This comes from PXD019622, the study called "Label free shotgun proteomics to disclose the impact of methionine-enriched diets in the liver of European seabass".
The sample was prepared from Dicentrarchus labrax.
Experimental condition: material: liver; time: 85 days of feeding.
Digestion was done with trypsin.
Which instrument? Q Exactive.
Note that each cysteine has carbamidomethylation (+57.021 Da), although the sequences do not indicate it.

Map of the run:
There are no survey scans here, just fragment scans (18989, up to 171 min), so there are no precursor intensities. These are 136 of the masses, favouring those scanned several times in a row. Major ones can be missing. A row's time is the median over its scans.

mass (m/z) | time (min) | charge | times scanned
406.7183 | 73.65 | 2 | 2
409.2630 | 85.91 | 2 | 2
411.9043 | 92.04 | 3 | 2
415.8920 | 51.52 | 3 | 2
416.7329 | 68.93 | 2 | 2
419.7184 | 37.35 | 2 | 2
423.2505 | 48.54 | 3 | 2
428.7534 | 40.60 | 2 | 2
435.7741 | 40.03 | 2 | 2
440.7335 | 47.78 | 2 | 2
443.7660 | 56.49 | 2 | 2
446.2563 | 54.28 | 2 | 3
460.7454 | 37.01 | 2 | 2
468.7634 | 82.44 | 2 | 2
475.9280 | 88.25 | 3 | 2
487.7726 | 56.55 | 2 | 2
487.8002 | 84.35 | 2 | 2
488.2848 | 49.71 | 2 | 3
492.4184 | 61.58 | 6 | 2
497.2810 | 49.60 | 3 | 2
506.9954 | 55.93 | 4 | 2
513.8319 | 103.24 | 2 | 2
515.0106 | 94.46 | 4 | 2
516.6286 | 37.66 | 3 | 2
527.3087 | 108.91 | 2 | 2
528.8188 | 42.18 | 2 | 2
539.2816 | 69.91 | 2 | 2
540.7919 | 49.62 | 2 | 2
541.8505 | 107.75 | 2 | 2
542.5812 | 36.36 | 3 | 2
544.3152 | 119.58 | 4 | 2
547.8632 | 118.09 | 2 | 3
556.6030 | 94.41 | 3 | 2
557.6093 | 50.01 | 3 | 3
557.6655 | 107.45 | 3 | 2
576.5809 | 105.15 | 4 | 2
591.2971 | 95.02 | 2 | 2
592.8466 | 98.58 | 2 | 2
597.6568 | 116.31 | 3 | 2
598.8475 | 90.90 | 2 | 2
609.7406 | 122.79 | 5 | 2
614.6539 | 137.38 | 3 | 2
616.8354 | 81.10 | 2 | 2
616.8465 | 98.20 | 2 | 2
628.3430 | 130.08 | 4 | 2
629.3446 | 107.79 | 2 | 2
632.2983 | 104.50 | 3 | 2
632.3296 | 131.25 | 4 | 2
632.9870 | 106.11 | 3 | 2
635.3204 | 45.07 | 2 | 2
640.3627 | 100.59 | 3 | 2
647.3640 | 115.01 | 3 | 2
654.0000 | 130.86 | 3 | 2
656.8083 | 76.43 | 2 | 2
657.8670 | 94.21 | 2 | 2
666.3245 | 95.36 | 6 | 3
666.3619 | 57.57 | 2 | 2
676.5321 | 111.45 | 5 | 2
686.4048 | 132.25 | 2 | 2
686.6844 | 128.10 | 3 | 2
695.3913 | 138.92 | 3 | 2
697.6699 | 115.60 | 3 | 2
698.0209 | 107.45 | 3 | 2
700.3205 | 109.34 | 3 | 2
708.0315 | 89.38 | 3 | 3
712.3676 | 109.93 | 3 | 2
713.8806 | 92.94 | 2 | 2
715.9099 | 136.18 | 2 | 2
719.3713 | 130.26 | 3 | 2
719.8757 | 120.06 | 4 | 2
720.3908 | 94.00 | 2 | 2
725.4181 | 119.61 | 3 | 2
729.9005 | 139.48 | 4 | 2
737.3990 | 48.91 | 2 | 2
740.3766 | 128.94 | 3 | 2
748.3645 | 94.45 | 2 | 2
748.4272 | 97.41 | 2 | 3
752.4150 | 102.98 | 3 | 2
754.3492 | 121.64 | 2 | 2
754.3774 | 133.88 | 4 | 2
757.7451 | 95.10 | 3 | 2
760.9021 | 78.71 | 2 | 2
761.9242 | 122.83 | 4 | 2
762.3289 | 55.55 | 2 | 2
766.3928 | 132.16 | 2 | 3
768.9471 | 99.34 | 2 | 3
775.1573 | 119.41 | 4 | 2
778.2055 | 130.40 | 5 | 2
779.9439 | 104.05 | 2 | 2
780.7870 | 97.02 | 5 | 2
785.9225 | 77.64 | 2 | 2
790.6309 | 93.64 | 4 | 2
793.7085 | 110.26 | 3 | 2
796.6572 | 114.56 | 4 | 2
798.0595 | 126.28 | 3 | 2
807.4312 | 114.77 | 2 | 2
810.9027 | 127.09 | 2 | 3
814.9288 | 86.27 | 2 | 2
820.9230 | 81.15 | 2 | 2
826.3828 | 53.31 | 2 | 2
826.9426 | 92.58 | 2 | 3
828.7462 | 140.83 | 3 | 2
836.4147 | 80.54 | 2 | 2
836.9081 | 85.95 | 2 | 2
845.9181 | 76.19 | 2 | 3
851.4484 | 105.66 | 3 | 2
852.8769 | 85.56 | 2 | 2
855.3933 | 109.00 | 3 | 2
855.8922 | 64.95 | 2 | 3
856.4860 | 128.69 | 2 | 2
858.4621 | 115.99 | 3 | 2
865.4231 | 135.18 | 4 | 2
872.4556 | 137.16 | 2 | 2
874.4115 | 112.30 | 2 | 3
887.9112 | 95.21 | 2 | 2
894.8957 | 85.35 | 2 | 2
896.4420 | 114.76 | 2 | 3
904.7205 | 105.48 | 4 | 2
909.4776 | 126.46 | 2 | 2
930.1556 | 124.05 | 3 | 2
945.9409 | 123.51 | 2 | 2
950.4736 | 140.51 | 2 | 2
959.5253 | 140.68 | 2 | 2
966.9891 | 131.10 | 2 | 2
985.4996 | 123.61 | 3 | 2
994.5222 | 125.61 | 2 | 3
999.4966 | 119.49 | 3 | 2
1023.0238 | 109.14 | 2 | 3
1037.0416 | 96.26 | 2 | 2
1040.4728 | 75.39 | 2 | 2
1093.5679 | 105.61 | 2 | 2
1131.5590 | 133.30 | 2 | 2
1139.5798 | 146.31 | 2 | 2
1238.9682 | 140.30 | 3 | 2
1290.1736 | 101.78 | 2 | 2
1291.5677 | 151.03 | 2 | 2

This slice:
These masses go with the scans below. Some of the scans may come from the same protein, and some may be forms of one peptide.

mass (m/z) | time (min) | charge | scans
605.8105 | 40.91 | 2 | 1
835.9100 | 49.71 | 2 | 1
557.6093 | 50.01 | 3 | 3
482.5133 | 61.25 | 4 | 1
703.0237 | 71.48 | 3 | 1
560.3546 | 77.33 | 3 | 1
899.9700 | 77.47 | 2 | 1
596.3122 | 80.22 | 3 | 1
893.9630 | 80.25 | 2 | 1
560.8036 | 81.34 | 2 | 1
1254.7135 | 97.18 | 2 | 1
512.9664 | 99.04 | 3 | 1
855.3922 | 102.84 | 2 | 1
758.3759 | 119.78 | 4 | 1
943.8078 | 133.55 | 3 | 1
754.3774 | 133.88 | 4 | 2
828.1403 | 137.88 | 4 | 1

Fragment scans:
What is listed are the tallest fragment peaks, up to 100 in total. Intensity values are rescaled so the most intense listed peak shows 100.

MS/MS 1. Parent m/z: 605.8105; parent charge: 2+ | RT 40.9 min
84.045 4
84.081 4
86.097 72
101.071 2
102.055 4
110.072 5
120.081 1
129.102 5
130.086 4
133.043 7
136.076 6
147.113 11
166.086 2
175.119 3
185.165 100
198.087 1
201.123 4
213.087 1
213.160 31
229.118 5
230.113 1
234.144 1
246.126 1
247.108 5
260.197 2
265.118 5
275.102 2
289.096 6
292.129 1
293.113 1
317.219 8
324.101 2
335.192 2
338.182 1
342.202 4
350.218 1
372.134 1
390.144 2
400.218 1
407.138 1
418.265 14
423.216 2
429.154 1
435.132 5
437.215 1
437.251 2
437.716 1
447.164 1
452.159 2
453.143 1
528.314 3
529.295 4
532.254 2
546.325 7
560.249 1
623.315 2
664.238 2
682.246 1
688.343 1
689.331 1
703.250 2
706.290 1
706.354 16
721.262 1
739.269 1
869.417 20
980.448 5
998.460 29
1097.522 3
Peptide call: LVEYCQTGIK
How sure: near certain, 99%
Source protein: 10-formyltetrahydrofolate dehydrogenase (aldh1l1, A0A8P4KKV0)
Labelled peaks: a2 at 185.165, imm. L/I at 86.097, b2 at 213.160, y8 at 998.460, y7 at 869.417, y6 at 706.354, y4 at 418.265, y1 at 147.113, y3 at 317.219, imm. C(cam) at 133.043, y5 at 546.325, internal CQ at 289.096, imm. Y at 136.076, y8-18 at 980.448, internal EYC-18 at 435.132, internal VE at 229.118, y1-18 at 129.102, internal EY-28 at 265.118, b3 at 342.202, y5-17 at 529.295, imm. E at 102.055, y1-17 at 130.086, imm. K-17 at 84.081, internal VE-28 at 201.123, imm. E-18 at 84.045, y5-18 at 528.314, y9 at 1097.522, internal EY-18 at 275.102, y2 at 260.197, imm. Q at 101.071, internal YCQ at 452.159, internal YC at 324.101, internal CQT at 390.144, internal QT at 230.113, internal EYC at 453.143, internal CQTG at 447.164, y6-17 at 689.331, internal QTGI at 400.218, internal CQT-18 at 372.134, y6-18 at 688.343, internal EY at 293.113

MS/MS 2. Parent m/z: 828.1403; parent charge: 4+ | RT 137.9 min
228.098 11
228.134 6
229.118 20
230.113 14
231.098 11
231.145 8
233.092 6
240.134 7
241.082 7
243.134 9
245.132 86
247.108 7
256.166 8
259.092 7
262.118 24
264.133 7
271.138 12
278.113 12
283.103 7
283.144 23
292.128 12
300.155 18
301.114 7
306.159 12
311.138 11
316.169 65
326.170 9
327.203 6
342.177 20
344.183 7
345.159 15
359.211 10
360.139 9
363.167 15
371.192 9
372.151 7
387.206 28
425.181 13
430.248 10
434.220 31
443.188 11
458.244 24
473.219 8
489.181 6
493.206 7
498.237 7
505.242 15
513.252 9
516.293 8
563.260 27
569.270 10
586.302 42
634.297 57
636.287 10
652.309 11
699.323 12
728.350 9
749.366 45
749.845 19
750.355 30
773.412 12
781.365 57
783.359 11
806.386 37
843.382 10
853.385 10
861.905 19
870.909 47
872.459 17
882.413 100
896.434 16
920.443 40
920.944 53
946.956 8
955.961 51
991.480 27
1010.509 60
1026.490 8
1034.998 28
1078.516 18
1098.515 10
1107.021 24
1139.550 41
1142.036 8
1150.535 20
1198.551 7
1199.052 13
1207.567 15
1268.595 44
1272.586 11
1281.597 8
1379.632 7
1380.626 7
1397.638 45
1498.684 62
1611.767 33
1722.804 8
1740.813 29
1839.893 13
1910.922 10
Peptide call: MIAAAQYFNSGSSAAVELTEEEKTFAEQMR
How sure: near certain, 99%
Source protein: 10-formyltetrahydrofolate dehydrogenase (aldh1l1, A0A8P4KKV0)
Labelled peaks: y7 at 882.413, b2 at 245.132, b3 at 316.169, y12 at 1498.684, y8 at 1010.509, y5 at 634.297, y6 at 781.365, y15^2 iso1 at 920.944, y16^2 at 955.961, y14^2 at 870.909, b7 at 749.366, y11 at 1397.638, y10 at 1268.595, b6 at 586.302, y9 at 1139.550, y15^2 at 920.443, y13^2 at 806.386, y13 at 1611.767, y3 at 434.220, y14 at 1740.813, b4 at 387.206, y18^2 at 1034.998, y17^2 at 991.480, y4 at 563.260, y20^2 at 1107.021, b5 at 458.244, internal FN at 262.118, internal YF-28 at 283.144, internal VE at 229.118, internal AAAQ at 342.177, y21^2 at 1150.535, y14-18^2 at 861.905, y12^2 at 749.845, internal AVE at 300.155, y19^2 at 1078.516, b8 at 896.434, y22^2 at 1207.567, internal AQY at 363.167, internal SAA at 230.113, y15 at 1839.893, internal YFN at 425.181, y22-17^2 at 1199.052, internal QY at 292.128, internal AAQ at 271.138, y11^2 at 699.323, y2 at 306.159, y23-17^2 at 1272.586, internal TE at 231.098, internal YF at 311.138, y16 at 1910.922, a4 at 359.211, a5 at 430.248, b6-17 at 569.270, y20-17^2 at 1098.515, internal ELT-18 at 326.170, internal TEE at 360.139, internal EL at 243.134, internal AAVE at 371.192, y21-17^2 at 1142.036, y18-17^2 at 1026.490, y14-18 at 1722.804, internal IAA at 256.166, y16-18^2 at 946.956, y22-18^2 at 1198.551, internal EE at 259.092, internal ELT at 344.183, y11-18 iso1 at 1380.626, internal QY-28 at 264.133, internal EE-18 at 241.082, y11-18 at 1379.632, internal TEEE at 489.181, internal IAAA at 327.203

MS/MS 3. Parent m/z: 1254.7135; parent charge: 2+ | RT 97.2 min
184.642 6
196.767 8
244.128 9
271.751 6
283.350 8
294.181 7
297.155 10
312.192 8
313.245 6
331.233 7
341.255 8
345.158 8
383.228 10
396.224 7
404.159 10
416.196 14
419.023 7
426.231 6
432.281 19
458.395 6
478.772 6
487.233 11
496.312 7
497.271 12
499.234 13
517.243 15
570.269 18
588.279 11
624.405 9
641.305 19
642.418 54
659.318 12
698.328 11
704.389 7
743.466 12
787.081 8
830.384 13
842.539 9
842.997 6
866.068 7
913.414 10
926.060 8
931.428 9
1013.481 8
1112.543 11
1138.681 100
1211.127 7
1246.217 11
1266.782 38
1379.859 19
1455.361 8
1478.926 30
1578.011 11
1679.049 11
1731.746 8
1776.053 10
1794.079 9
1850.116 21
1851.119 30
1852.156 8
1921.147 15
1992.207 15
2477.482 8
Peptide call: TAACLAAGNTVVLKPAQVTPLTALK
How sure: near certain, 99%
Source protein: 10-formyltetrahydrofolate dehydrogenase (aldh1l1, A0A8P4KKV0)
Labelled peaks: y11 at 1138.681, y6 at 642.418, y12 at 1266.782, y18 iso1 at 1851.119, y14 at 1478.926, y18 at 1850.116, b7-18 at 641.305, y13 at 1379.859, y4 at 432.281, b6-18 at 570.269, y20 at 1992.207, y19 at 1921.147, b5 at 517.243, internal AACL at 416.196, b5-18 at 499.234, b9 at 830.384, y7 at 743.466, b7 at 659.318, internal PAQVT at 497.271, y16 at 1679.049, b8-18 at 698.328, y15 at 1578.011, b6 at 588.279, b12-17 at 1112.543, internal PAQ at 297.155, b10-18 at 913.414, internal PLTA at 383.228, y17-17 at 1776.053, b4 at 404.159, y8 at 842.539, b10 at 931.428, b3 at 244.128, y6-18 at 624.405, internal VLK at 341.255, b11-17 at 1013.481, internal ACL at 345.158, internal TPL at 312.192, internal PLTAL at 496.312, internal PAQV at 396.224, y3 at 331.233, internal TPL-18 at 294.181, internal QVTP at 426.231

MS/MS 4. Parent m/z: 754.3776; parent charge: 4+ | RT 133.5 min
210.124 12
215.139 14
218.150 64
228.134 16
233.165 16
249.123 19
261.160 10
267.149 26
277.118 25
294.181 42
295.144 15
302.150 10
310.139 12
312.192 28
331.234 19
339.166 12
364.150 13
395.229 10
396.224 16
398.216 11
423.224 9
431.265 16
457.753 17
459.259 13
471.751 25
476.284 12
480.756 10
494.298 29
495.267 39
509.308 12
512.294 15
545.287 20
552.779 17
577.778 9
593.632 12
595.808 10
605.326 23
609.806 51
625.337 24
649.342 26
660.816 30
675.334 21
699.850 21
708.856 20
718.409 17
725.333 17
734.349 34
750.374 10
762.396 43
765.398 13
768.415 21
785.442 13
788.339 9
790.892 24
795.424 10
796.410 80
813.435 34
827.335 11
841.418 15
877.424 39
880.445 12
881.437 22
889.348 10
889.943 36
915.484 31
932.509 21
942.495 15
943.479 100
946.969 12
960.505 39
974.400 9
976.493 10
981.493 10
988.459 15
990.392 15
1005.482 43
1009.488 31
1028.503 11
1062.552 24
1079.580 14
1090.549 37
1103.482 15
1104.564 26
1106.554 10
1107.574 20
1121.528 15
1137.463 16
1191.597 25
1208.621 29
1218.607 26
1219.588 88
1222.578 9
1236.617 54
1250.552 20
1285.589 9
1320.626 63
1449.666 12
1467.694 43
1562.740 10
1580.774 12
Peptide call: QVQRPGFFFEPTLFTDVQDHMYIAK
How sure: near certain, 99%
Source protein: 10-formyltetrahydrofolate dehydrogenase (aldh1l1, A0A8P4KKV0)
Labelled peaks: b8-17 at 943.479, y10 at 1219.588, b7-17 at 796.410, y2 at 218.150, y11 at 1320.626, b10 at 1236.617, b10-18^2 at 609.806, y8 at 1005.482, y6 at 762.396, y12 at 1467.694, internal PTL-18 at 294.181, b8 at 960.505, y7 at 877.424, b4-17 at 495.267, b9-17 at 1090.549, y15^2 at 889.943, b7 at 813.435, y12^2 at 734.349, y11^2 at 660.816, a10 at 1208.621, y4 at 494.298, internal PTL at 312.192, b6-17 at 649.342, b10-18 at 1218.607, internal FF-28 at 267.149, b8-18^2 at 471.751, internal FE at 277.118, y13^2 at 790.892, y5 at 625.337, y15-17^2 at 881.437, a8 at 932.509, internal PTLFTD at 675.334, b12-18^2 at 708.856, b9 at 1107.574, b9-18^2 at 545.287, y3 at 331.234, internal FT at 249.123, internal PGFFFE at 725.333, y9^2 at 552.779, internal LF-28 at 233.165, b2 at 228.134, y14^2 at 841.418, b4 at 512.294, internal FF at 295.144, b8-18 at 942.495, y8-17 at 988.459, a9 at 1079.580, internal TL at 215.139, b13-18^2 at 765.398, internal PTLF at 459.259, a7 at 785.442, internal FTD at 364.150, y4-18 at 476.284, y15^3 at 593.632, y13 at 1580.774, b3-17 at 339.166, b2-18 at 210.124, b16-18^2 at 946.969, b7-18^2 at 398.216, b7-18 at 795.424, internal PGF at 302.150, internal LF at 261.160, b8^2 at 480.756

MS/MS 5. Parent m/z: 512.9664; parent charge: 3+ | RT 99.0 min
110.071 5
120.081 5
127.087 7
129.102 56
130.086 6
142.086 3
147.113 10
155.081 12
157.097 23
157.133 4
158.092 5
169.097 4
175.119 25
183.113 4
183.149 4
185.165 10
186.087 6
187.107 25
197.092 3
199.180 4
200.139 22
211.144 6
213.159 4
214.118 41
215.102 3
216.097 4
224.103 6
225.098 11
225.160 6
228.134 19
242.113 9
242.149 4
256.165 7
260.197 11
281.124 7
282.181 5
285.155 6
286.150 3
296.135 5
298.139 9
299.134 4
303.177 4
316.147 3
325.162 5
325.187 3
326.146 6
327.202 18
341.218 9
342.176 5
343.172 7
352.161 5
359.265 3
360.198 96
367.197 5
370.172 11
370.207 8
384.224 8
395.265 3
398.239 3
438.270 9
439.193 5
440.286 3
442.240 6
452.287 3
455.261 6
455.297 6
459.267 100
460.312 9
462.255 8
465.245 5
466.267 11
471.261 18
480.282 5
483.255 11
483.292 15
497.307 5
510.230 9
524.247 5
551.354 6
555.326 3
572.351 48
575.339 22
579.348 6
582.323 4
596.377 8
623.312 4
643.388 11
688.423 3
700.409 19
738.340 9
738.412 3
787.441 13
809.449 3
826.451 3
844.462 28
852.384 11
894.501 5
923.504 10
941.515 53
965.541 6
Peptide call: GVVNILPGSGALVGQR
How sure: near certain, 99%
Source protein: 10-formyltetrahydrofolate dehydrogenase (aldh1l1, A0A8P4KKV0)
Labelled peaks: y4 at 459.267, y3 at 360.198, a2 at 129.102, y10 at 941.515, y5 at 572.351, internal VN at 214.118, y9 at 844.462, y1 at 175.119, b2 at 157.097, internal NI-28 at 200.139, y12-18^2 at 575.339, internal NI at 228.134, y7 at 700.409, y10^2 at 471.261, internal VNI at 327.202, b5 at 483.292, y8 at 787.441, internal PG at 155.081, b5-17 at 466.267, y6 at 643.388, internal PGSGAL at 483.255, internal PGSGA at 370.172, internal LV-28 at 185.165, y10-18 at 923.504, internal NILP at 438.270, internal NIL at 341.218, internal PGS at 242.113, y10-18^2 at 462.255, b4 at 370.207, b6 at 596.377, y3-17 at 343.172, internal PG-28 at 127.087, b3 at 256.165, a5 at 455.297, internal LP at 211.144, b6-17 at 579.348, b11 at 965.541, internal GQ at 186.087, internal VGQ at 285.155, y4-17 at 442.240, internal PGS-18 at 224.103, y1-17 at 158.092, b10 at 894.501, y2 at 303.177, internal PGSG at 299.134, internal LV at 213.159, internal LP-28 at 183.149, internal SGA at 216.097, internal GAL at 242.149, internal VNIL at 440.286, y9-18 at 826.451, y2-17 at 286.150, y5-17 at 555.326, internal LVGQ at 398.239

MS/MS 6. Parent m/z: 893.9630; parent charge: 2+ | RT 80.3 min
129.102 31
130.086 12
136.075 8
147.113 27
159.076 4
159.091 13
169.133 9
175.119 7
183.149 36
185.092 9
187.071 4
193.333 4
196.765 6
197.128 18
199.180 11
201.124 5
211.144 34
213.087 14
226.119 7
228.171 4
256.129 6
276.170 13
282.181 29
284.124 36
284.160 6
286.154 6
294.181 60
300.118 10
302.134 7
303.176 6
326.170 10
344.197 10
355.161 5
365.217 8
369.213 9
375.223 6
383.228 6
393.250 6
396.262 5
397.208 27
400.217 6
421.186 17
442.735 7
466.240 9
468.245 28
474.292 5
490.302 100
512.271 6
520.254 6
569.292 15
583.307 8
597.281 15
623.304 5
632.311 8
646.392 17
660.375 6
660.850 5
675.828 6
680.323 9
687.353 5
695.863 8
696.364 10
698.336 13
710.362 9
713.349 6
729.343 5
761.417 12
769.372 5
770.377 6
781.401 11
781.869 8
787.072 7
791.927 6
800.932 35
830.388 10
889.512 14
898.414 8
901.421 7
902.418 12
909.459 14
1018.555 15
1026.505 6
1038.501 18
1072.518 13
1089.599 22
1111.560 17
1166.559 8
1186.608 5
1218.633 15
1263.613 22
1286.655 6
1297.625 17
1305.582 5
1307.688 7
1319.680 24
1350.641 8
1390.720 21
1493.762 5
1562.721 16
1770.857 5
Peptide call: ADPLATEAEKDGVPVFK
How sure: near certain, 99%
Source protein: 10-formyltetrahydrofolate dehydrogenase (aldh1l1, A0A8P4KKV0)
Labelled peaks: y4 at 490.302, y2 at 294.181, b3 at 284.124, internal PL-28 at 183.149, y15^2 at 800.932, internal PL at 211.144, y1-18 at 129.102, internal PLA at 282.181, b5 at 468.245, y1 at 147.113, b4 at 397.208, y12 at 1319.680, y10 at 1089.599, y13 at 1390.720, internal VP at 197.128, b13 at 1297.625, y6 at 646.392, y11 at 1218.633, b6 at 569.292, y9 at 1018.555, internal DP at 213.087, y8 at 889.512, b7 at 698.336, y2-18 at 276.170, y1-17 at 130.086, y7 at 761.417, internal PVF at 344.197, y13^2 iso1 at 696.364, internal DPL at 326.170, a4 at 369.213, internal VP-28 at 169.133, b7-18 at 680.323, internal DP-28 at 185.092, internal PLATEA at 583.307, y13^2 at 695.863, b9 at 898.414, internal ATE at 302.134, b10 at 1026.505, internal PLAT at 383.228, y3 at 393.250, y15-18^2 at 791.927, a3 at 256.129, internal PLATE at 512.271, internal KDGV at 400.217, y13-17^2 at 687.353, b8 at 769.372, a2 at 159.076, b2 at 187.071

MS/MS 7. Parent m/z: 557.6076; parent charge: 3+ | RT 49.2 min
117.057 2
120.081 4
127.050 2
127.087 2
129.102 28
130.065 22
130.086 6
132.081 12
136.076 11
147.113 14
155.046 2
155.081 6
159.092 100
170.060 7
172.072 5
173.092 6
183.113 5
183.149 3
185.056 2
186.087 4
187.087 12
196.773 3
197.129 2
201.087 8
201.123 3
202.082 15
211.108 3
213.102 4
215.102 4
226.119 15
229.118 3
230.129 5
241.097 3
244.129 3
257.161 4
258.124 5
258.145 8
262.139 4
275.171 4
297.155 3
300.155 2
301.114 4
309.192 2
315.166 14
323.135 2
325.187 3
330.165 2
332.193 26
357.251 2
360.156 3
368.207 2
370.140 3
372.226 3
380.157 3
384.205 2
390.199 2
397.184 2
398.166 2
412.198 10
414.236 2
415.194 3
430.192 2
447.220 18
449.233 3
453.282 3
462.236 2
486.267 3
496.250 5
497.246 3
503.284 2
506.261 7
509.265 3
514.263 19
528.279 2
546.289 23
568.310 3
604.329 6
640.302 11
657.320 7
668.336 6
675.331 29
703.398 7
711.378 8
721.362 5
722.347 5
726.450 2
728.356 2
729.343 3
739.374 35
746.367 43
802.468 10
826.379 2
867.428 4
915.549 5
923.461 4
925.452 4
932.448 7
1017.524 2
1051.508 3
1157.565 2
Peptide call: GNDKVPGAWAEVDGQK
How sure: near certain, 99%
Source protein: 10-formyltetrahydrofolate dehydrogenase (aldh1l1, A0A8P4KKV0)
Labelled peaks: imm. W at 159.092, y7 at 746.367, b8 at 739.374, y6 at 675.331, y1-18 at 129.102, y3 at 332.193, y5 at 546.289, b5 at 514.263, y4 at 447.220, internal PGA at 226.119, y3-17 at 315.166, y1 at 147.113, internal PGAW at 412.198, internal AE at 201.087, y2-17 at 258.145, a8 at 711.378, y6-18 at 657.320, y8 at 932.448, internal AE-28 at 173.092, y1-17 at 130.086, internal PG at 155.081, b7 at 668.336, b2 at 172.072, b8-17 at 722.347, b5-18 at 496.250, internal AW at 258.124, b8-18 at 721.362, internal AW-28 at 230.129, internal VD at 215.102, y2-18 at 257.161, internal DGQ at 301.114, y2 at 275.171, internal GQ at 186.087, b9 at 925.452, y7-17 at 729.343, internal DK at 244.129, b4 at 415.194, internal EV-18 at 211.108, internal EV at 229.118, internal EV-28 at 201.123, a5 at 486.267, b6-18^2 at 297.155, internal VPGA at 325.187, internal PG-28 at 127.087, y7-18 at 728.356, y11 at 1157.565, b4-17 at 398.166, internal AEV at 300.155, y4-17 at 430.192, b4-18 at 397.184, internal VP at 197.129, y5-18 at 528.279, b2-17 at 155.046

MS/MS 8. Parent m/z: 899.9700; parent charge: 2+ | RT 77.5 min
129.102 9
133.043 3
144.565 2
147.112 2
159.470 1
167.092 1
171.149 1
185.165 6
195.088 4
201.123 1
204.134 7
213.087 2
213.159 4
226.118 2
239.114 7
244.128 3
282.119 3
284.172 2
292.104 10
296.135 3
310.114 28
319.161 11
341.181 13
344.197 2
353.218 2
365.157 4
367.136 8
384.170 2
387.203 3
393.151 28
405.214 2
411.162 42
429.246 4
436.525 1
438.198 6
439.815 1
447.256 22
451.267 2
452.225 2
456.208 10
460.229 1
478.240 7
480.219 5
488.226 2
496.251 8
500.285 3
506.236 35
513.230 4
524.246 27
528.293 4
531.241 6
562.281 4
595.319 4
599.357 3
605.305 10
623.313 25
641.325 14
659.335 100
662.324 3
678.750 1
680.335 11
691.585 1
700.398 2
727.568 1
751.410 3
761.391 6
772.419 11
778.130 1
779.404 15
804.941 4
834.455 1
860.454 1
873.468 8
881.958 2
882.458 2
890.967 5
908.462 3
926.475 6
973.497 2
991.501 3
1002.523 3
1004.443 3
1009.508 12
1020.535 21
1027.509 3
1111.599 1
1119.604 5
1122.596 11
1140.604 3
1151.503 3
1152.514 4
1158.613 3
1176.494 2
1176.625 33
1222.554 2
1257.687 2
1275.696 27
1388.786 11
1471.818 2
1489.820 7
Peptide call: DGHTIVGVFTIPDKDGK
How sure: near certain, 99%
Source protein: 10-formyltetrahydrofolate dehydrogenase (aldh1l1, A0A8P4KKV0)
Labelled peaks: y6 at 659.335, b4 at 411.162, b5-18 at 506.236, y11 at 1176.625, b4-18 at 393.151, b3 at 310.114, b5 at 524.246, y12 at 1275.696, b6 at 623.313, y4 at 447.256, y9 at 1020.535, b8 at 779.404, y6-18 at 641.325, internal PDK at 341.181, b10-18 at 1009.508, y3 at 319.161, b7 at 680.335, b11-18 at 1122.596, y7 at 772.419, y13 at 1388.786, internal PDKD at 456.208, b6-18 at 605.305, b3-18 at 292.104, y1-18 at 129.102, a5 at 496.251, y8 at 873.468, y2 at 204.134, internal HT at 239.114, y14 at 1489.820, b8-18 at 761.391, b9 at 926.475, internal IV-28 at 185.165, parent-18^2 at 890.967, y10 at 1119.604, internal IV at 213.159, a6 at 595.319, y4-18 at 429.246, y15-18^2 at 804.941, y5 at 562.281, internal GH at 195.088, internal PDKDG at 513.230, a8 at 751.410, b7-18 at 662.324, y9-18 at 1002.523, b9-18 at 908.462, y11-18 at 1158.613, internal GHT at 296.135, internal DK at 244.128, a3 at 282.119, b11 at 1140.604, internal PD at 213.087, y1 at 147.112, internal GVFT at 405.214, y14-18 at 1471.818, internal HTIV at 451.267, y12-18 at 1257.687, internal GH-28 at 167.092

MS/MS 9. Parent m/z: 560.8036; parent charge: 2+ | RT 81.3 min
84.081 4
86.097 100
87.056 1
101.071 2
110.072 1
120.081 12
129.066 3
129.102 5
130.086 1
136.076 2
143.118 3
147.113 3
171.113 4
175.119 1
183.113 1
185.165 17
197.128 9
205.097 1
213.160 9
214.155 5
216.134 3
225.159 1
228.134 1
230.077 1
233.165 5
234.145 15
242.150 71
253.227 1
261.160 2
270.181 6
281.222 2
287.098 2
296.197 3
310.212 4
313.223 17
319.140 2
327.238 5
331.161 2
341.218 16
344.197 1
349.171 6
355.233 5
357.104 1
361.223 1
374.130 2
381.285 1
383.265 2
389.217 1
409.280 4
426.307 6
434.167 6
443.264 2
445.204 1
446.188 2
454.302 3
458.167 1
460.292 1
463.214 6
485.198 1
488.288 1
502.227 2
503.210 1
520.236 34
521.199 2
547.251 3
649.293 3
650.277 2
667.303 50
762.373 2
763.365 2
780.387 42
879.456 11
Peptide call: AGLVLFGNDSK
How sure: near certain, 99%
Source protein: 10-formyltetrahydrofolate dehydrogenase (aldh1l1, A0A8P4KKV0)
Labelled peaks: imm. L/I at 86.097, b3 at 242.150, y6 at 667.303, y7 at 780.387, y5 at 520.236, internal LV-28 at 185.165, a4 at 313.223, b4 at 341.218, y2 at 234.145, imm. F at 120.081, y8 at 879.456, internal LV at 213.160, y3 at 349.171, a5 at 426.307, internal GLV at 270.181, internal FGND at 434.167, y4 at 463.214, y1-18 at 129.102, a3 at 214.155, internal LF-28 at 233.165, imm. K-17 at 84.081, internal GL at 171.113, y1 at 147.113, b5 at 454.302, b2 at 129.066, y2-18 at 216.134, internal GL-28 at 143.118, y6-18 at 649.293, internal LF at 261.160, y5-18 at 502.227, internal FGN at 319.140, y6-17 at 650.277, internal GND at 287.098, y7-18 at 762.373, y7-17 at 763.365, internal GLVL at 383.265, internal GNDS at 374.130, y3-18 at 331.161, a2 at 101.071, y4-17 at 446.188, internal FG at 205.097, internal ND at 230.077, y5-17 at 503.210, y1-17 at 130.086, imm. N at 87.056, y4-18 at 445.204

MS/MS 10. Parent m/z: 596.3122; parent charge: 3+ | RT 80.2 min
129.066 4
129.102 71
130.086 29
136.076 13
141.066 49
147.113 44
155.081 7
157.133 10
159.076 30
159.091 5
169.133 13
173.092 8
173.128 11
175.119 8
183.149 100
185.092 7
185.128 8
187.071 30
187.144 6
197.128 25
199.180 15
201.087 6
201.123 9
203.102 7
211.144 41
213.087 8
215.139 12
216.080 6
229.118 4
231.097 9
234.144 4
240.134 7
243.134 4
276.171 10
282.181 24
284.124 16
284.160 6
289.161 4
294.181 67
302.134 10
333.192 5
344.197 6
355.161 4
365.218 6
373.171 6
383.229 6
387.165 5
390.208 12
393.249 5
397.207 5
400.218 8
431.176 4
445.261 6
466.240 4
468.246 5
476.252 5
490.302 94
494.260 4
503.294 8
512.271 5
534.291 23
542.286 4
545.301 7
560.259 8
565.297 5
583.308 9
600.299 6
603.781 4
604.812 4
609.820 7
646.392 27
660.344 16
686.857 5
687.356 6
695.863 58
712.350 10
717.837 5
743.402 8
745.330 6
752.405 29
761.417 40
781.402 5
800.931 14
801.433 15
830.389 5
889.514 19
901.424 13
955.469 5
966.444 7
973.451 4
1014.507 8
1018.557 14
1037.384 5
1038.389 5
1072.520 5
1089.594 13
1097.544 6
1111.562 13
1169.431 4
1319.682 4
Same neutral mass as scan 6, at another charge and at about the same time. Recurring here: scan 6's y6, y7, y8, y9, y10, y12, y13^2 and y15^2.
Peptide call: ADPLATEAEKDGVPVFK
How sure: near certain, 99%
Source protein: 10-formyltetrahydrofolate dehydrogenase (aldh1l1, A0A8P4KKV0)
Labelled peaks: internal PL-28 at 183.149, y4 at 490.302, y1-18 at 129.102, y2 at 294.181, y13^2 at 695.863, y1 at 147.113, internal PL at 211.144, y7 at 761.417, a2 at 159.076, b2 at 187.071, y1-17 at 130.086, y14^2 at 752.405, y6 at 646.392, y3^2 at 197.128, internal PLA at 282.181, y15^3 at 534.291, y8 at 889.514, y12^2 at 660.344, b3 at 284.124, y15^2 iso1 at 801.433, y9 at 1018.557, y15^2 at 800.931, y10 at 1089.594, y2-18 at 276.171, internal ATE at 302.134, internal LA-28 at 157.133, internal TE at 231.097, internal PLATEA at 583.308, internal LA at 185.128, y7-18 at 743.402, internal AT at 173.092, internal DP at 213.087, internal KDGV at 400.218, y10^2 at 545.301, internal AT-18 at 155.081, y11^2 at 609.820, internal TE-28 at 203.102, internal DP-28 at 185.092, internal EKD at 373.171, y8^2 at 445.261, y13-17^2 at 687.356, internal PLAT at 383.229, internal EA at 201.087, internal PVF at 344.197, internal PLATE at 512.271, b4 at 397.207, y13-18^2 at 686.857, b5 at 468.246, y3 at 393.249, internal EKD-18 at 355.161, y12 at 1319.682, internal TEAE at 431.176

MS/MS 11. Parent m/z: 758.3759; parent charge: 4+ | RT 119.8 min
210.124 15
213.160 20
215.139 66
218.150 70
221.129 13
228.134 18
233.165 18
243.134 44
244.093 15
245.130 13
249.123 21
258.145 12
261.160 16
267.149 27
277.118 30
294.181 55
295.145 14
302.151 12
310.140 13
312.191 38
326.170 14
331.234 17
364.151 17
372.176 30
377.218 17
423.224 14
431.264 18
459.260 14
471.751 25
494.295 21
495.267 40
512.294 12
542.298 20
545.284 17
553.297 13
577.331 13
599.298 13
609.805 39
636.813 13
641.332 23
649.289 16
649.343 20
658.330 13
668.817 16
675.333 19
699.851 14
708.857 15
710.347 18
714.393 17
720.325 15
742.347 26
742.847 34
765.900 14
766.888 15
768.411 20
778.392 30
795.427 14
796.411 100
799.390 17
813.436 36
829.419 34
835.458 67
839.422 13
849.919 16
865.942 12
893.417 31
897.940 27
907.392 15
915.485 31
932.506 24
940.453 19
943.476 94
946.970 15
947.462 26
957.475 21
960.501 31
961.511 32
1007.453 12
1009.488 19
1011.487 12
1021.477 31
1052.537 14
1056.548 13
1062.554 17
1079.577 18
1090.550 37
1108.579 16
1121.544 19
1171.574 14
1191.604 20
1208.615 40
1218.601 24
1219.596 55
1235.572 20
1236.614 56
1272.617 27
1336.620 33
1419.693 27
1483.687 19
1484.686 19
Against scan 4, the neutral mass is about 15.99 Da heavier. The peaks in common include scan 4's b2, b4, b7, b8, b10, y2, y3 and y4. Shifted by that mass: scan 4's y5 to 641.332, y6 to 778.392, y7 to 893.417, y8 to 1021.477, y10 to 1235.572.
Peptide call: QVQRPGFFFEPTLFTDVQDHM[+15.9949]YIAK
How sure: near certain, 99%
Source protein: 10-formyltetrahydrofolate dehydrogenase (aldh1l1, A0A8P4KKV0)
Labelled peaks: b7-17 at 796.411, b8-17 at 943.476, y2 at 218.150, internal TL at 215.139, b10 at 1236.614, b10-17 at 1219.596, internal PTL-18 at 294.181, b4-17 at 495.267, a10 at 1208.615, b10-18^2 at 609.805, internal PTL at 312.191, b9-17 at 1090.550, b7 at 813.436, y7-64 at 829.419, y12^2 iso1 at 742.847, y11 at 1336.620, b8 iso1 at 961.511, y7 at 893.417, b8 at 960.501, y8 at 1021.477, internal FE at 277.118, y6 at 778.392, y11-64 at 1272.617, internal FF-28 at 267.149, y15^2 at 897.940, y12-64 at 1419.693, y12^2 at 742.347, b16-17^2 at 947.462, b8-18^2 at 471.751, a8 at 932.506, b10-18 at 1218.601, y5 at 641.332, y4 at 494.295, y8-64 at 957.475, internal FT at 249.123, y10 at 1235.572, b6-17 at 649.343, y12 iso1 at 1484.686, y12 at 1483.687, internal PTLFTD at 675.333, internal LF-28 at 233.165, y12-64^2 at 710.347, b2 at 228.134, y3 at 331.234, y6-64 at 714.393, internal FTD at 364.151, b9-18^2 at 545.284, y11^2 at 668.817, internal LF at 261.160, b2-18 at 210.124, internal QD at 244.093, b12-18^2 at 708.857, b16-18^2 at 946.970, b7-18 at 795.427, internal PTLF at 459.260, y10-64 at 1171.574, internal FF at 295.145, b11-18^2 at 658.330, y9-64 at 1056.548, y5-64 at 577.331, y11-64^2 at 636.813, b14-17^2 at 839.422, internal FT-28 at 221.129, y15-64^2 at 865.942, internal PGF at 302.151, b4 at 512.294

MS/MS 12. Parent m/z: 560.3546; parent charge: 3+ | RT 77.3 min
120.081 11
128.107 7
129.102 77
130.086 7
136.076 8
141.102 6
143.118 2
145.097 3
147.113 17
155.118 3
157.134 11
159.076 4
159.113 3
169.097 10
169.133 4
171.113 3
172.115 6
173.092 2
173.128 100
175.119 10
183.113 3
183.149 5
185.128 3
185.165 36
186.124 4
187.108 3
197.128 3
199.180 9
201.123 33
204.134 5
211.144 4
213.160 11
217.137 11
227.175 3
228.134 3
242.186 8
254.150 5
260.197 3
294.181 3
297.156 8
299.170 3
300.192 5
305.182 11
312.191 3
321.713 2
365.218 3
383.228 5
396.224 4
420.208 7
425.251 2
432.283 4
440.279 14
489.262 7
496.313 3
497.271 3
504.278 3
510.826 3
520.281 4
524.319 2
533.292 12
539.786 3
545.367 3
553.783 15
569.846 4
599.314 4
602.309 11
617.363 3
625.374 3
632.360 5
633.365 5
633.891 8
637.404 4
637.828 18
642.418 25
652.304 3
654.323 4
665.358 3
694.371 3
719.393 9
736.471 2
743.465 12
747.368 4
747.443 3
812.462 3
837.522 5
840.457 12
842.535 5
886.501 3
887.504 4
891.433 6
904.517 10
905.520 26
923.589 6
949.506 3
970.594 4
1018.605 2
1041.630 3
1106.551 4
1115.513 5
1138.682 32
Relative to scan 3, the neutral mass is about 829.37 Da lighter. Recurring here: scan 3's y4, y6, y7, y8 and y11.
Peptide call: TVVLKPAQVTPLTALK
How sure: near certain, 99%
Source protein: 10-formyltetrahydrofolate dehydrogenase (aldh1l1, A0A8P4KKV0)
Labelled peaks: a2 at 173.128, y1-18 at 129.102, b2 at 201.123, y11 at 1138.682, y6 at 642.418, y1 at 147.113, y7 at 743.465, y2-18 at 242.186, y12^2 at 633.891, internal PAQ at 297.156, y1-17 at 130.086, b3 at 300.192, y8 at 842.535, internal PLTA at 383.228, b8 at 837.522, internal PAQV at 396.224, y4 at 432.283, y11^2 at 569.846, y9 at 970.594, y2 at 260.197, y12-17^2 at 625.374, internal AQV at 299.170, internal TPL-18 at 294.181, internal PAQVT at 497.271, y10 at 1041.630, internal TPL at 312.191, b2-18 at 183.113, internal PLTAL at 496.313, y5 at 545.367, y6^2 at 321.713, internal KPAQ at 425.251

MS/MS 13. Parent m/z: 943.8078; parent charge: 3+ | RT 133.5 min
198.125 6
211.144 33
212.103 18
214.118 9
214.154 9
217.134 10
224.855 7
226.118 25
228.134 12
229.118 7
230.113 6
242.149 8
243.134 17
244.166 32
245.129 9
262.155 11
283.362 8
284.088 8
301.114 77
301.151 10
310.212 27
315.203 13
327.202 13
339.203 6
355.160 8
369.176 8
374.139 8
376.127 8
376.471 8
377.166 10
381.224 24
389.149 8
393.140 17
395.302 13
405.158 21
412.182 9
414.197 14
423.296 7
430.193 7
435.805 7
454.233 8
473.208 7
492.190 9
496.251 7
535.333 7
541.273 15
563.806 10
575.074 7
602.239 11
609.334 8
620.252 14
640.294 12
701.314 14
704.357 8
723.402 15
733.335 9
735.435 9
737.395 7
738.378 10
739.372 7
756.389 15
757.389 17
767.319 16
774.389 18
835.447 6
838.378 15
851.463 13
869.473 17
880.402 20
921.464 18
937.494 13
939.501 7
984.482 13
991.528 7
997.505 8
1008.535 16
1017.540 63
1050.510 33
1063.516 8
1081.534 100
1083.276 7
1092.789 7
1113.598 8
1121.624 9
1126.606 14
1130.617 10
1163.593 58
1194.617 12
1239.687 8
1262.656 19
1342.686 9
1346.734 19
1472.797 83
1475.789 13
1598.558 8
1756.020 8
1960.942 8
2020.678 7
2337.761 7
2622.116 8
Peptide call: ATGAELNVLPFCSQFIPM[+15.9949]EVIDHPK
How sure: near certain, 99%
Source protein: 10-formyltetrahydrofolate dehydrogenase (aldh1l1, A0A8P4KKV0)
Labelled peaks: y9 at 1081.534, y9-64 at 1017.540, y2 at 244.166, internal VLP at 310.212, y3 at 381.224, internal PFC at 405.158, b3-18 at 212.103, b9 at 869.473, internal PFCSQF at 767.319, y9^2 at 541.273, b8 at 756.389, internal PFCSQ at 620.252, internal PM[+15.9949]EVID at 701.314, y8 at 984.482, b9-18 at 851.463, internal LNV at 327.202, b7-17 at 640.294, y10 at 1194.617, b4 at 301.151, y10-64 at 1130.617, b8-18 at 738.378, b5-18 at 412.182, internal PFCS at 492.190, y16 at 1960.942, b11 at 1113.598, y9-18 at 1063.516, internal CSQ at 376.127, internal PM[+15.9949]E at 374.139, y5 at 609.334, internal PM[+15.9949]EV at 473.208, y4 at 496.251, b5 at 430.193, b3 at 230.113

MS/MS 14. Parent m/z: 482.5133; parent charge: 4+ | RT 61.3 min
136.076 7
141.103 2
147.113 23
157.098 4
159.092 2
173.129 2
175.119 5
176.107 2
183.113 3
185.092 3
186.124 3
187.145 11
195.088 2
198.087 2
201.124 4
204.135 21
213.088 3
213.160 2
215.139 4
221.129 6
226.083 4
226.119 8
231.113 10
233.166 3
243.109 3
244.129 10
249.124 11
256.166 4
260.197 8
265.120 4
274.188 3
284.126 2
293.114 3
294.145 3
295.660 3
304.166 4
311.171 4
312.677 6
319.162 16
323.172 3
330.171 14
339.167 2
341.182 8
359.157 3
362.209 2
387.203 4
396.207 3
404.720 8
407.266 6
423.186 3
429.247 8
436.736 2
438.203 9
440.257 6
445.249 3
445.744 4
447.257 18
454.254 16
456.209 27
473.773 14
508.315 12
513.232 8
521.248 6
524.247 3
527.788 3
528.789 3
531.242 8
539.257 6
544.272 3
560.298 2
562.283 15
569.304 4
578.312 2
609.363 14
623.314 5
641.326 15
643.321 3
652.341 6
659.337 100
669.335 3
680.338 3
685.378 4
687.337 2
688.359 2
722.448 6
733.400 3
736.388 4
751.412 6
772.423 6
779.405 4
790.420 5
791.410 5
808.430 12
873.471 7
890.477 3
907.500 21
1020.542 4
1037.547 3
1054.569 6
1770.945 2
Against scan 8, the neutral mass is about 128.10 Da heavier. Shared peaks include scan 8's y2, y3, y4, y5, y6, y7, y8 and y9. Moved by the same mass: scan 8's b4 to 539.257 (b5 here), b5 to 652.341 (b6 here), b6 to 751.412 (b7 here), b7 to 808.430 (b8 here), b8 to 907.500 (b9 here).
Peptide call: KDGHTIVGVFTIPDKDGK
How sure: near certain, 99%
Source protein: 10-formyltetrahydrofolate dehydrogenase (aldh1l1, A0A8P4KKV0)
Labelled peaks: y6 at 659.337, internal PDKD at 456.209, y1 at 147.113, y2 at 204.135, b9 at 907.500, y4 at 447.257, y3 at 319.162, b9^2 at 454.254, y5 at 562.283, y6-18 at 641.326, y6^2 at 330.171, b8 at 808.430, internal TI-28 at 187.145, internal FT at 249.124, b2 at 244.129, internal FT-18 at 231.113, internal PDK at 341.182, b8^2 at 404.720, b2-18 at 226.119, y4-18 at 429.247, internal PDKDG at 513.232, y8 at 873.471, b6 at 652.341, b5-18 at 521.248, b7 at 751.412, b5 at 539.257, b10 at 1054.569, internal FT-28 at 221.129, y7 at 772.423, b8-17 at 791.410, b8-18 at 790.420, internal GVF at 304.166, internal VG at 157.098, internal TI at 215.139, y9 at 1020.542, b11-18^2 at 569.304, internal VGV at 256.166, b9-17^2 at 445.744, y5-18 at 544.272, internal PD-28 at 185.092, b10^2 at 527.788, b8-17^2 at 396.207, b7-18 at 733.400, b9-17 at 890.477, internal DKD at 359.157, internal PD at 213.088, y2-18 at 186.124, b9-18^2 at 445.249, b10-17 at 1037.547, internal GH at 195.088, b11^2 at 578.312, internal FTI at 362.209, internal IV at 213.160, b3-17 at 284.126

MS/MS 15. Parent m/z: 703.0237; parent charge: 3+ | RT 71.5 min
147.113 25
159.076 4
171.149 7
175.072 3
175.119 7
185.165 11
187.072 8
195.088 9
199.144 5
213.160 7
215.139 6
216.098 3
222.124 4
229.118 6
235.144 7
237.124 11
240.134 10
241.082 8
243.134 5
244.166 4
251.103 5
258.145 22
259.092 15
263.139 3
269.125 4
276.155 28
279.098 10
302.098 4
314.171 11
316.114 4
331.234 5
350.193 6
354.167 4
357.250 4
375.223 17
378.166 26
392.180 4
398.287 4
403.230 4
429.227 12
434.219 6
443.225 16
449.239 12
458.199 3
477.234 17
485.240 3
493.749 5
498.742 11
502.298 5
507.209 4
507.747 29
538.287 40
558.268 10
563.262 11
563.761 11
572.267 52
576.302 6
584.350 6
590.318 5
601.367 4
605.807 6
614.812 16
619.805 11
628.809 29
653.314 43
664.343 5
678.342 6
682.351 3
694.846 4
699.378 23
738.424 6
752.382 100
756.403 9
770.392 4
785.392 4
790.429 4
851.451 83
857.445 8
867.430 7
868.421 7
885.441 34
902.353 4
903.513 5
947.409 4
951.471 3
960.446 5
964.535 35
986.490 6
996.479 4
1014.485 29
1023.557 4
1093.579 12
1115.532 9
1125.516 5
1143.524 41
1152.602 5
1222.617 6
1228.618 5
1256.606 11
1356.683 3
Peptide call: KLRGEDGEEELVVDYVEK
How sure: near certain, 99%
Source protein: 10-formyltetrahydrofolate dehydrogenase (aldh1l1, A0A8P4KKV0)
Labelled peaks: y6 at 752.382, y7 at 851.451, b10^2 at 572.267, y5 at 653.314, b10 at 1143.524, y4 at 538.287, y8 at 964.535, b8 at 885.441, b9 at 1014.485, b11^2 at 628.809, b9^2 at 507.747, y2 at 276.155, internal VDY at 378.166, y1 at 147.113, b6 at 699.378, y2-18 at 258.145, y3 at 375.223, internal VVDY at 477.234, b8^2 at 443.225, internal EE at 259.092, y9 at 1093.579, internal LV-28 at 185.165, b9-18^2 at 498.742, b10-18^2 iso1 at 563.761, b11 at 1256.606, b10-18^2 at 563.262, b11-18^2 at 619.805, internal VVD at 314.171, internal DY at 279.098, b7 at 756.403, a10 at 1115.532, internal GE at 187.072, a8 at 857.445, internal EE-18 at 241.082, internal VV-28 at 171.149, b8-18 at 867.430, internal YV-28 at 235.144, internal LV at 213.160, b8-17 at 868.421, b8-18^2 at 434.219, b5 at 584.350, b12^2 at 678.342, b6^2 at 350.193, internal EL-28 at 215.139, a9 at 986.490, internal VE at 229.118, y10 at 1222.617, internal EL at 243.134, a11 at 1228.618, b10-18 at 1125.516, internal DY-28 at 251.103, internal VV at 199.144, b3 at 398.287, internal GED at 302.098, internal DYVE at 507.209, internal GEE at 316.114, b14^2 at 785.392, internal GE-28 at 159.076, internal YVE at 392.180, b9-18 at 996.479, b6-17 at 682.351, internal RGED at 458.199, internal YV at 263.139

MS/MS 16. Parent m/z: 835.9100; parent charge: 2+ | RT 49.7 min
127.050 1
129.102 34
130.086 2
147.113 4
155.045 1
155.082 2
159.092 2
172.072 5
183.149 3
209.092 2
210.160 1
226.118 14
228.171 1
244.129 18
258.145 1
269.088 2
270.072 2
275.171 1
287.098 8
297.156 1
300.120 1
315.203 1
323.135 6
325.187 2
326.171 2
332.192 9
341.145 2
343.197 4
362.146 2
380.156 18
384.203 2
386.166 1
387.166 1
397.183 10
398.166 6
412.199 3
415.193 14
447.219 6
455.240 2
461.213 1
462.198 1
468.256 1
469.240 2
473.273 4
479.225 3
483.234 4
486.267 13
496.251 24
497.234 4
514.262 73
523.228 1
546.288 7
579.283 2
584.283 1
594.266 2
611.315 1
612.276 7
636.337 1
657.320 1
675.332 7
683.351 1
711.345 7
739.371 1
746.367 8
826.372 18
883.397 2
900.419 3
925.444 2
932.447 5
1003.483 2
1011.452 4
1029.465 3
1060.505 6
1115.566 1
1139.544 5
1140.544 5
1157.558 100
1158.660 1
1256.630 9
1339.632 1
The same neutral mass as scan 7, at another charge and at about the same time. Recurring here: that scan's y2, y3, y4, y5, y6, y7, y8 and y11.
Peptide call: GNDKVPGAWAEVDGQK
How sure: near certain, 99%
Source protein: 10-formyltetrahydrofolate dehydrogenase (aldh1l1, A0A8P4KKV0)
Labelled peaks: y11 at 1157.558, b5 at 514.262, y1-18 at 129.102, b5-18 at 496.251, internal DK at 244.129, internal PGA at 226.118, b4 at 415.193, a5 at 486.267, b4-18 at 397.183, y3 at 332.192, y12 at 1256.630, y7 at 746.367, b3 at 287.098, y5 at 546.288, internal PGAWAE at 612.276, y6 at 675.332, b4-17 at 398.166, y10 at 1060.505, y4 at 447.219, y8 at 932.447, b2 at 172.072, y11-18 iso1 at 1140.544, y11-18 at 1139.544, internal PGAWA at 483.234, internal DKV at 343.197, y1 at 147.113, b5-17 at 497.234, internal PGAW at 412.199, b3-18 at 269.088, internal VPGA at 325.187, b9 at 925.444, y9 at 1003.483, b3-17 at 270.072, y11^2 at 579.283, y1-17 at 130.086, internal PG at 155.082, imm. W at 159.092, y2-17 at 258.145, y6-18 at 657.320, b8 at 739.371, b2-17 at 155.045, y2 at 275.171, b13 at 1339.632, b6 at 611.315, internal KV at 228.171, internal WAE at 387.166

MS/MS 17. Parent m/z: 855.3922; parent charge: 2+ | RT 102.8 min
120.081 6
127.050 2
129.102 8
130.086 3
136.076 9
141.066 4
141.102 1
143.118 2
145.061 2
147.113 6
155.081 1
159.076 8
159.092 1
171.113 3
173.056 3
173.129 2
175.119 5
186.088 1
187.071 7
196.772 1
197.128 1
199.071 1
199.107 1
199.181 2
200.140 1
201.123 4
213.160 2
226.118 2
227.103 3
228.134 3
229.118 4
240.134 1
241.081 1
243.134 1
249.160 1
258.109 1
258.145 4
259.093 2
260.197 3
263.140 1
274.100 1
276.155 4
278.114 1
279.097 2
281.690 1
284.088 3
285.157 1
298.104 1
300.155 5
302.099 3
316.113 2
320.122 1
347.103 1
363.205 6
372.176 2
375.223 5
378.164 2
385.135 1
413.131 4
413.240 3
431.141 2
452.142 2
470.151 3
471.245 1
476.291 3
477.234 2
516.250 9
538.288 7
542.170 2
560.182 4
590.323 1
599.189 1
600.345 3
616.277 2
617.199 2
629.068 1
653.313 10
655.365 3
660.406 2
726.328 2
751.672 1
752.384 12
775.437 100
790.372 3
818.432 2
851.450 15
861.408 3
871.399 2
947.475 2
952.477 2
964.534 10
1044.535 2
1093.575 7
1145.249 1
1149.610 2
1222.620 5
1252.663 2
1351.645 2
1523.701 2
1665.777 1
Against scan 15, this peptide measures about 397.28 Da lighter. Recurring here: that scan's y3, y4, y5, y6, y7, y8, y9 and y10. Moved by the same mass: scan 15's b5 to 187.071 (b2 here), b6 to 302.099 (b3 here), b9 to 617.199 (b6 here).
Peptide call: GEDGEEELVVDYVEK
How sure: near certain, 99%
Source protein: 10-formyltetrahydrofolate dehydrogenase (aldh1l1, A0A8P4KKV0)
Labelled peaks: y7 at 851.450, y6 at 752.384, y8 at 964.534, y5 at 653.313, imm. Y at 136.076, a2 at 159.076, y1-18 at 129.102, y4 at 538.288, b2 at 187.071, y9 at 1093.575, y1 at 147.113, y3 at 375.223, y10 at 1222.620, y2 at 276.155, y2-18 at 258.145, b3 at 302.099, b3-18 at 284.088, y1-17 at 130.086, b5-18 at 470.151, internal VDY at 378.164, internal VVDY at 477.234, internal GEE at 316.113, internal EDGE at 431.141, internal EEL at 372.176, y13 at 1523.701, b6 at 617.199, internal GEE-18 at 298.104, a3 at 274.100, internal EELV at 471.245, b6-18 at 599.189

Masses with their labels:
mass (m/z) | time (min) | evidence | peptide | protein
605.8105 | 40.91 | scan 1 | LVEYCQTGIK | aldh1l1
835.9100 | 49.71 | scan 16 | GNDKVPGAWAEVDGQK | aldh1l1
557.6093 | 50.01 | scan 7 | GNDKVPGAWAEVDGQK | aldh1l1
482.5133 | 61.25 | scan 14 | KDGHTIVGVFTIPDKDGK | aldh1l1
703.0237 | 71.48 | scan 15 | KLRGEDGEEELVVDYVEK | aldh1l1
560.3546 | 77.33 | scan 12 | TVVLKPAQVTPLTALK | aldh1l1
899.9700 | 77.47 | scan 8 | DGHTIVGVFTIPDKDGK | aldh1l1
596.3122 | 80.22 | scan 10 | ADPLATEAEKDGVPVFK | aldh1l1
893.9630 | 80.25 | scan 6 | ADPLATEAEKDGVPVFK | aldh1l1
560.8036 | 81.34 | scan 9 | AGLVLFGNDSK | aldh1l1
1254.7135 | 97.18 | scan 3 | TAACLAAGNTVVLKPAQVTPLTALK | aldh1l1
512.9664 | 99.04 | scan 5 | GVVNILPGSGALVGQR | aldh1l1
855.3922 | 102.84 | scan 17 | GEDGEEELVVDYVEK | aldh1l1
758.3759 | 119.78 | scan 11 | QVQRPGFFFEPTLFTDVQDHM[+15.9949]YIAK | aldh1l1
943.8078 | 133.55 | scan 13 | ATGAELNVLPFCSQFIPM[+15.9949]EVIDHPK | aldh1l1
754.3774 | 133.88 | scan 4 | QVQRPGFFFEPTLFTDVQDHMYIAK | aldh1l1
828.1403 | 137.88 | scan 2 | MIAAAQYFNSGSSAAVELTEEEKTFAEQMR | aldh1l1

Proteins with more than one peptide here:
- Scans 1, 2, 3, 4, 5, 6, 7, 8, 9, 10, 11, 12, 13, 14, 15, 16 and 17: 14 peptides of 10-formyltetrahydrofolate dehydrogenase (aldh1l1, A0A8P4KKV0). These scans cover residues 21-55, 75-99, 226-241, 274-284, 298-327, 393-410, 583-607, 620-635, 757-766 and 777-801 of its 901 residues.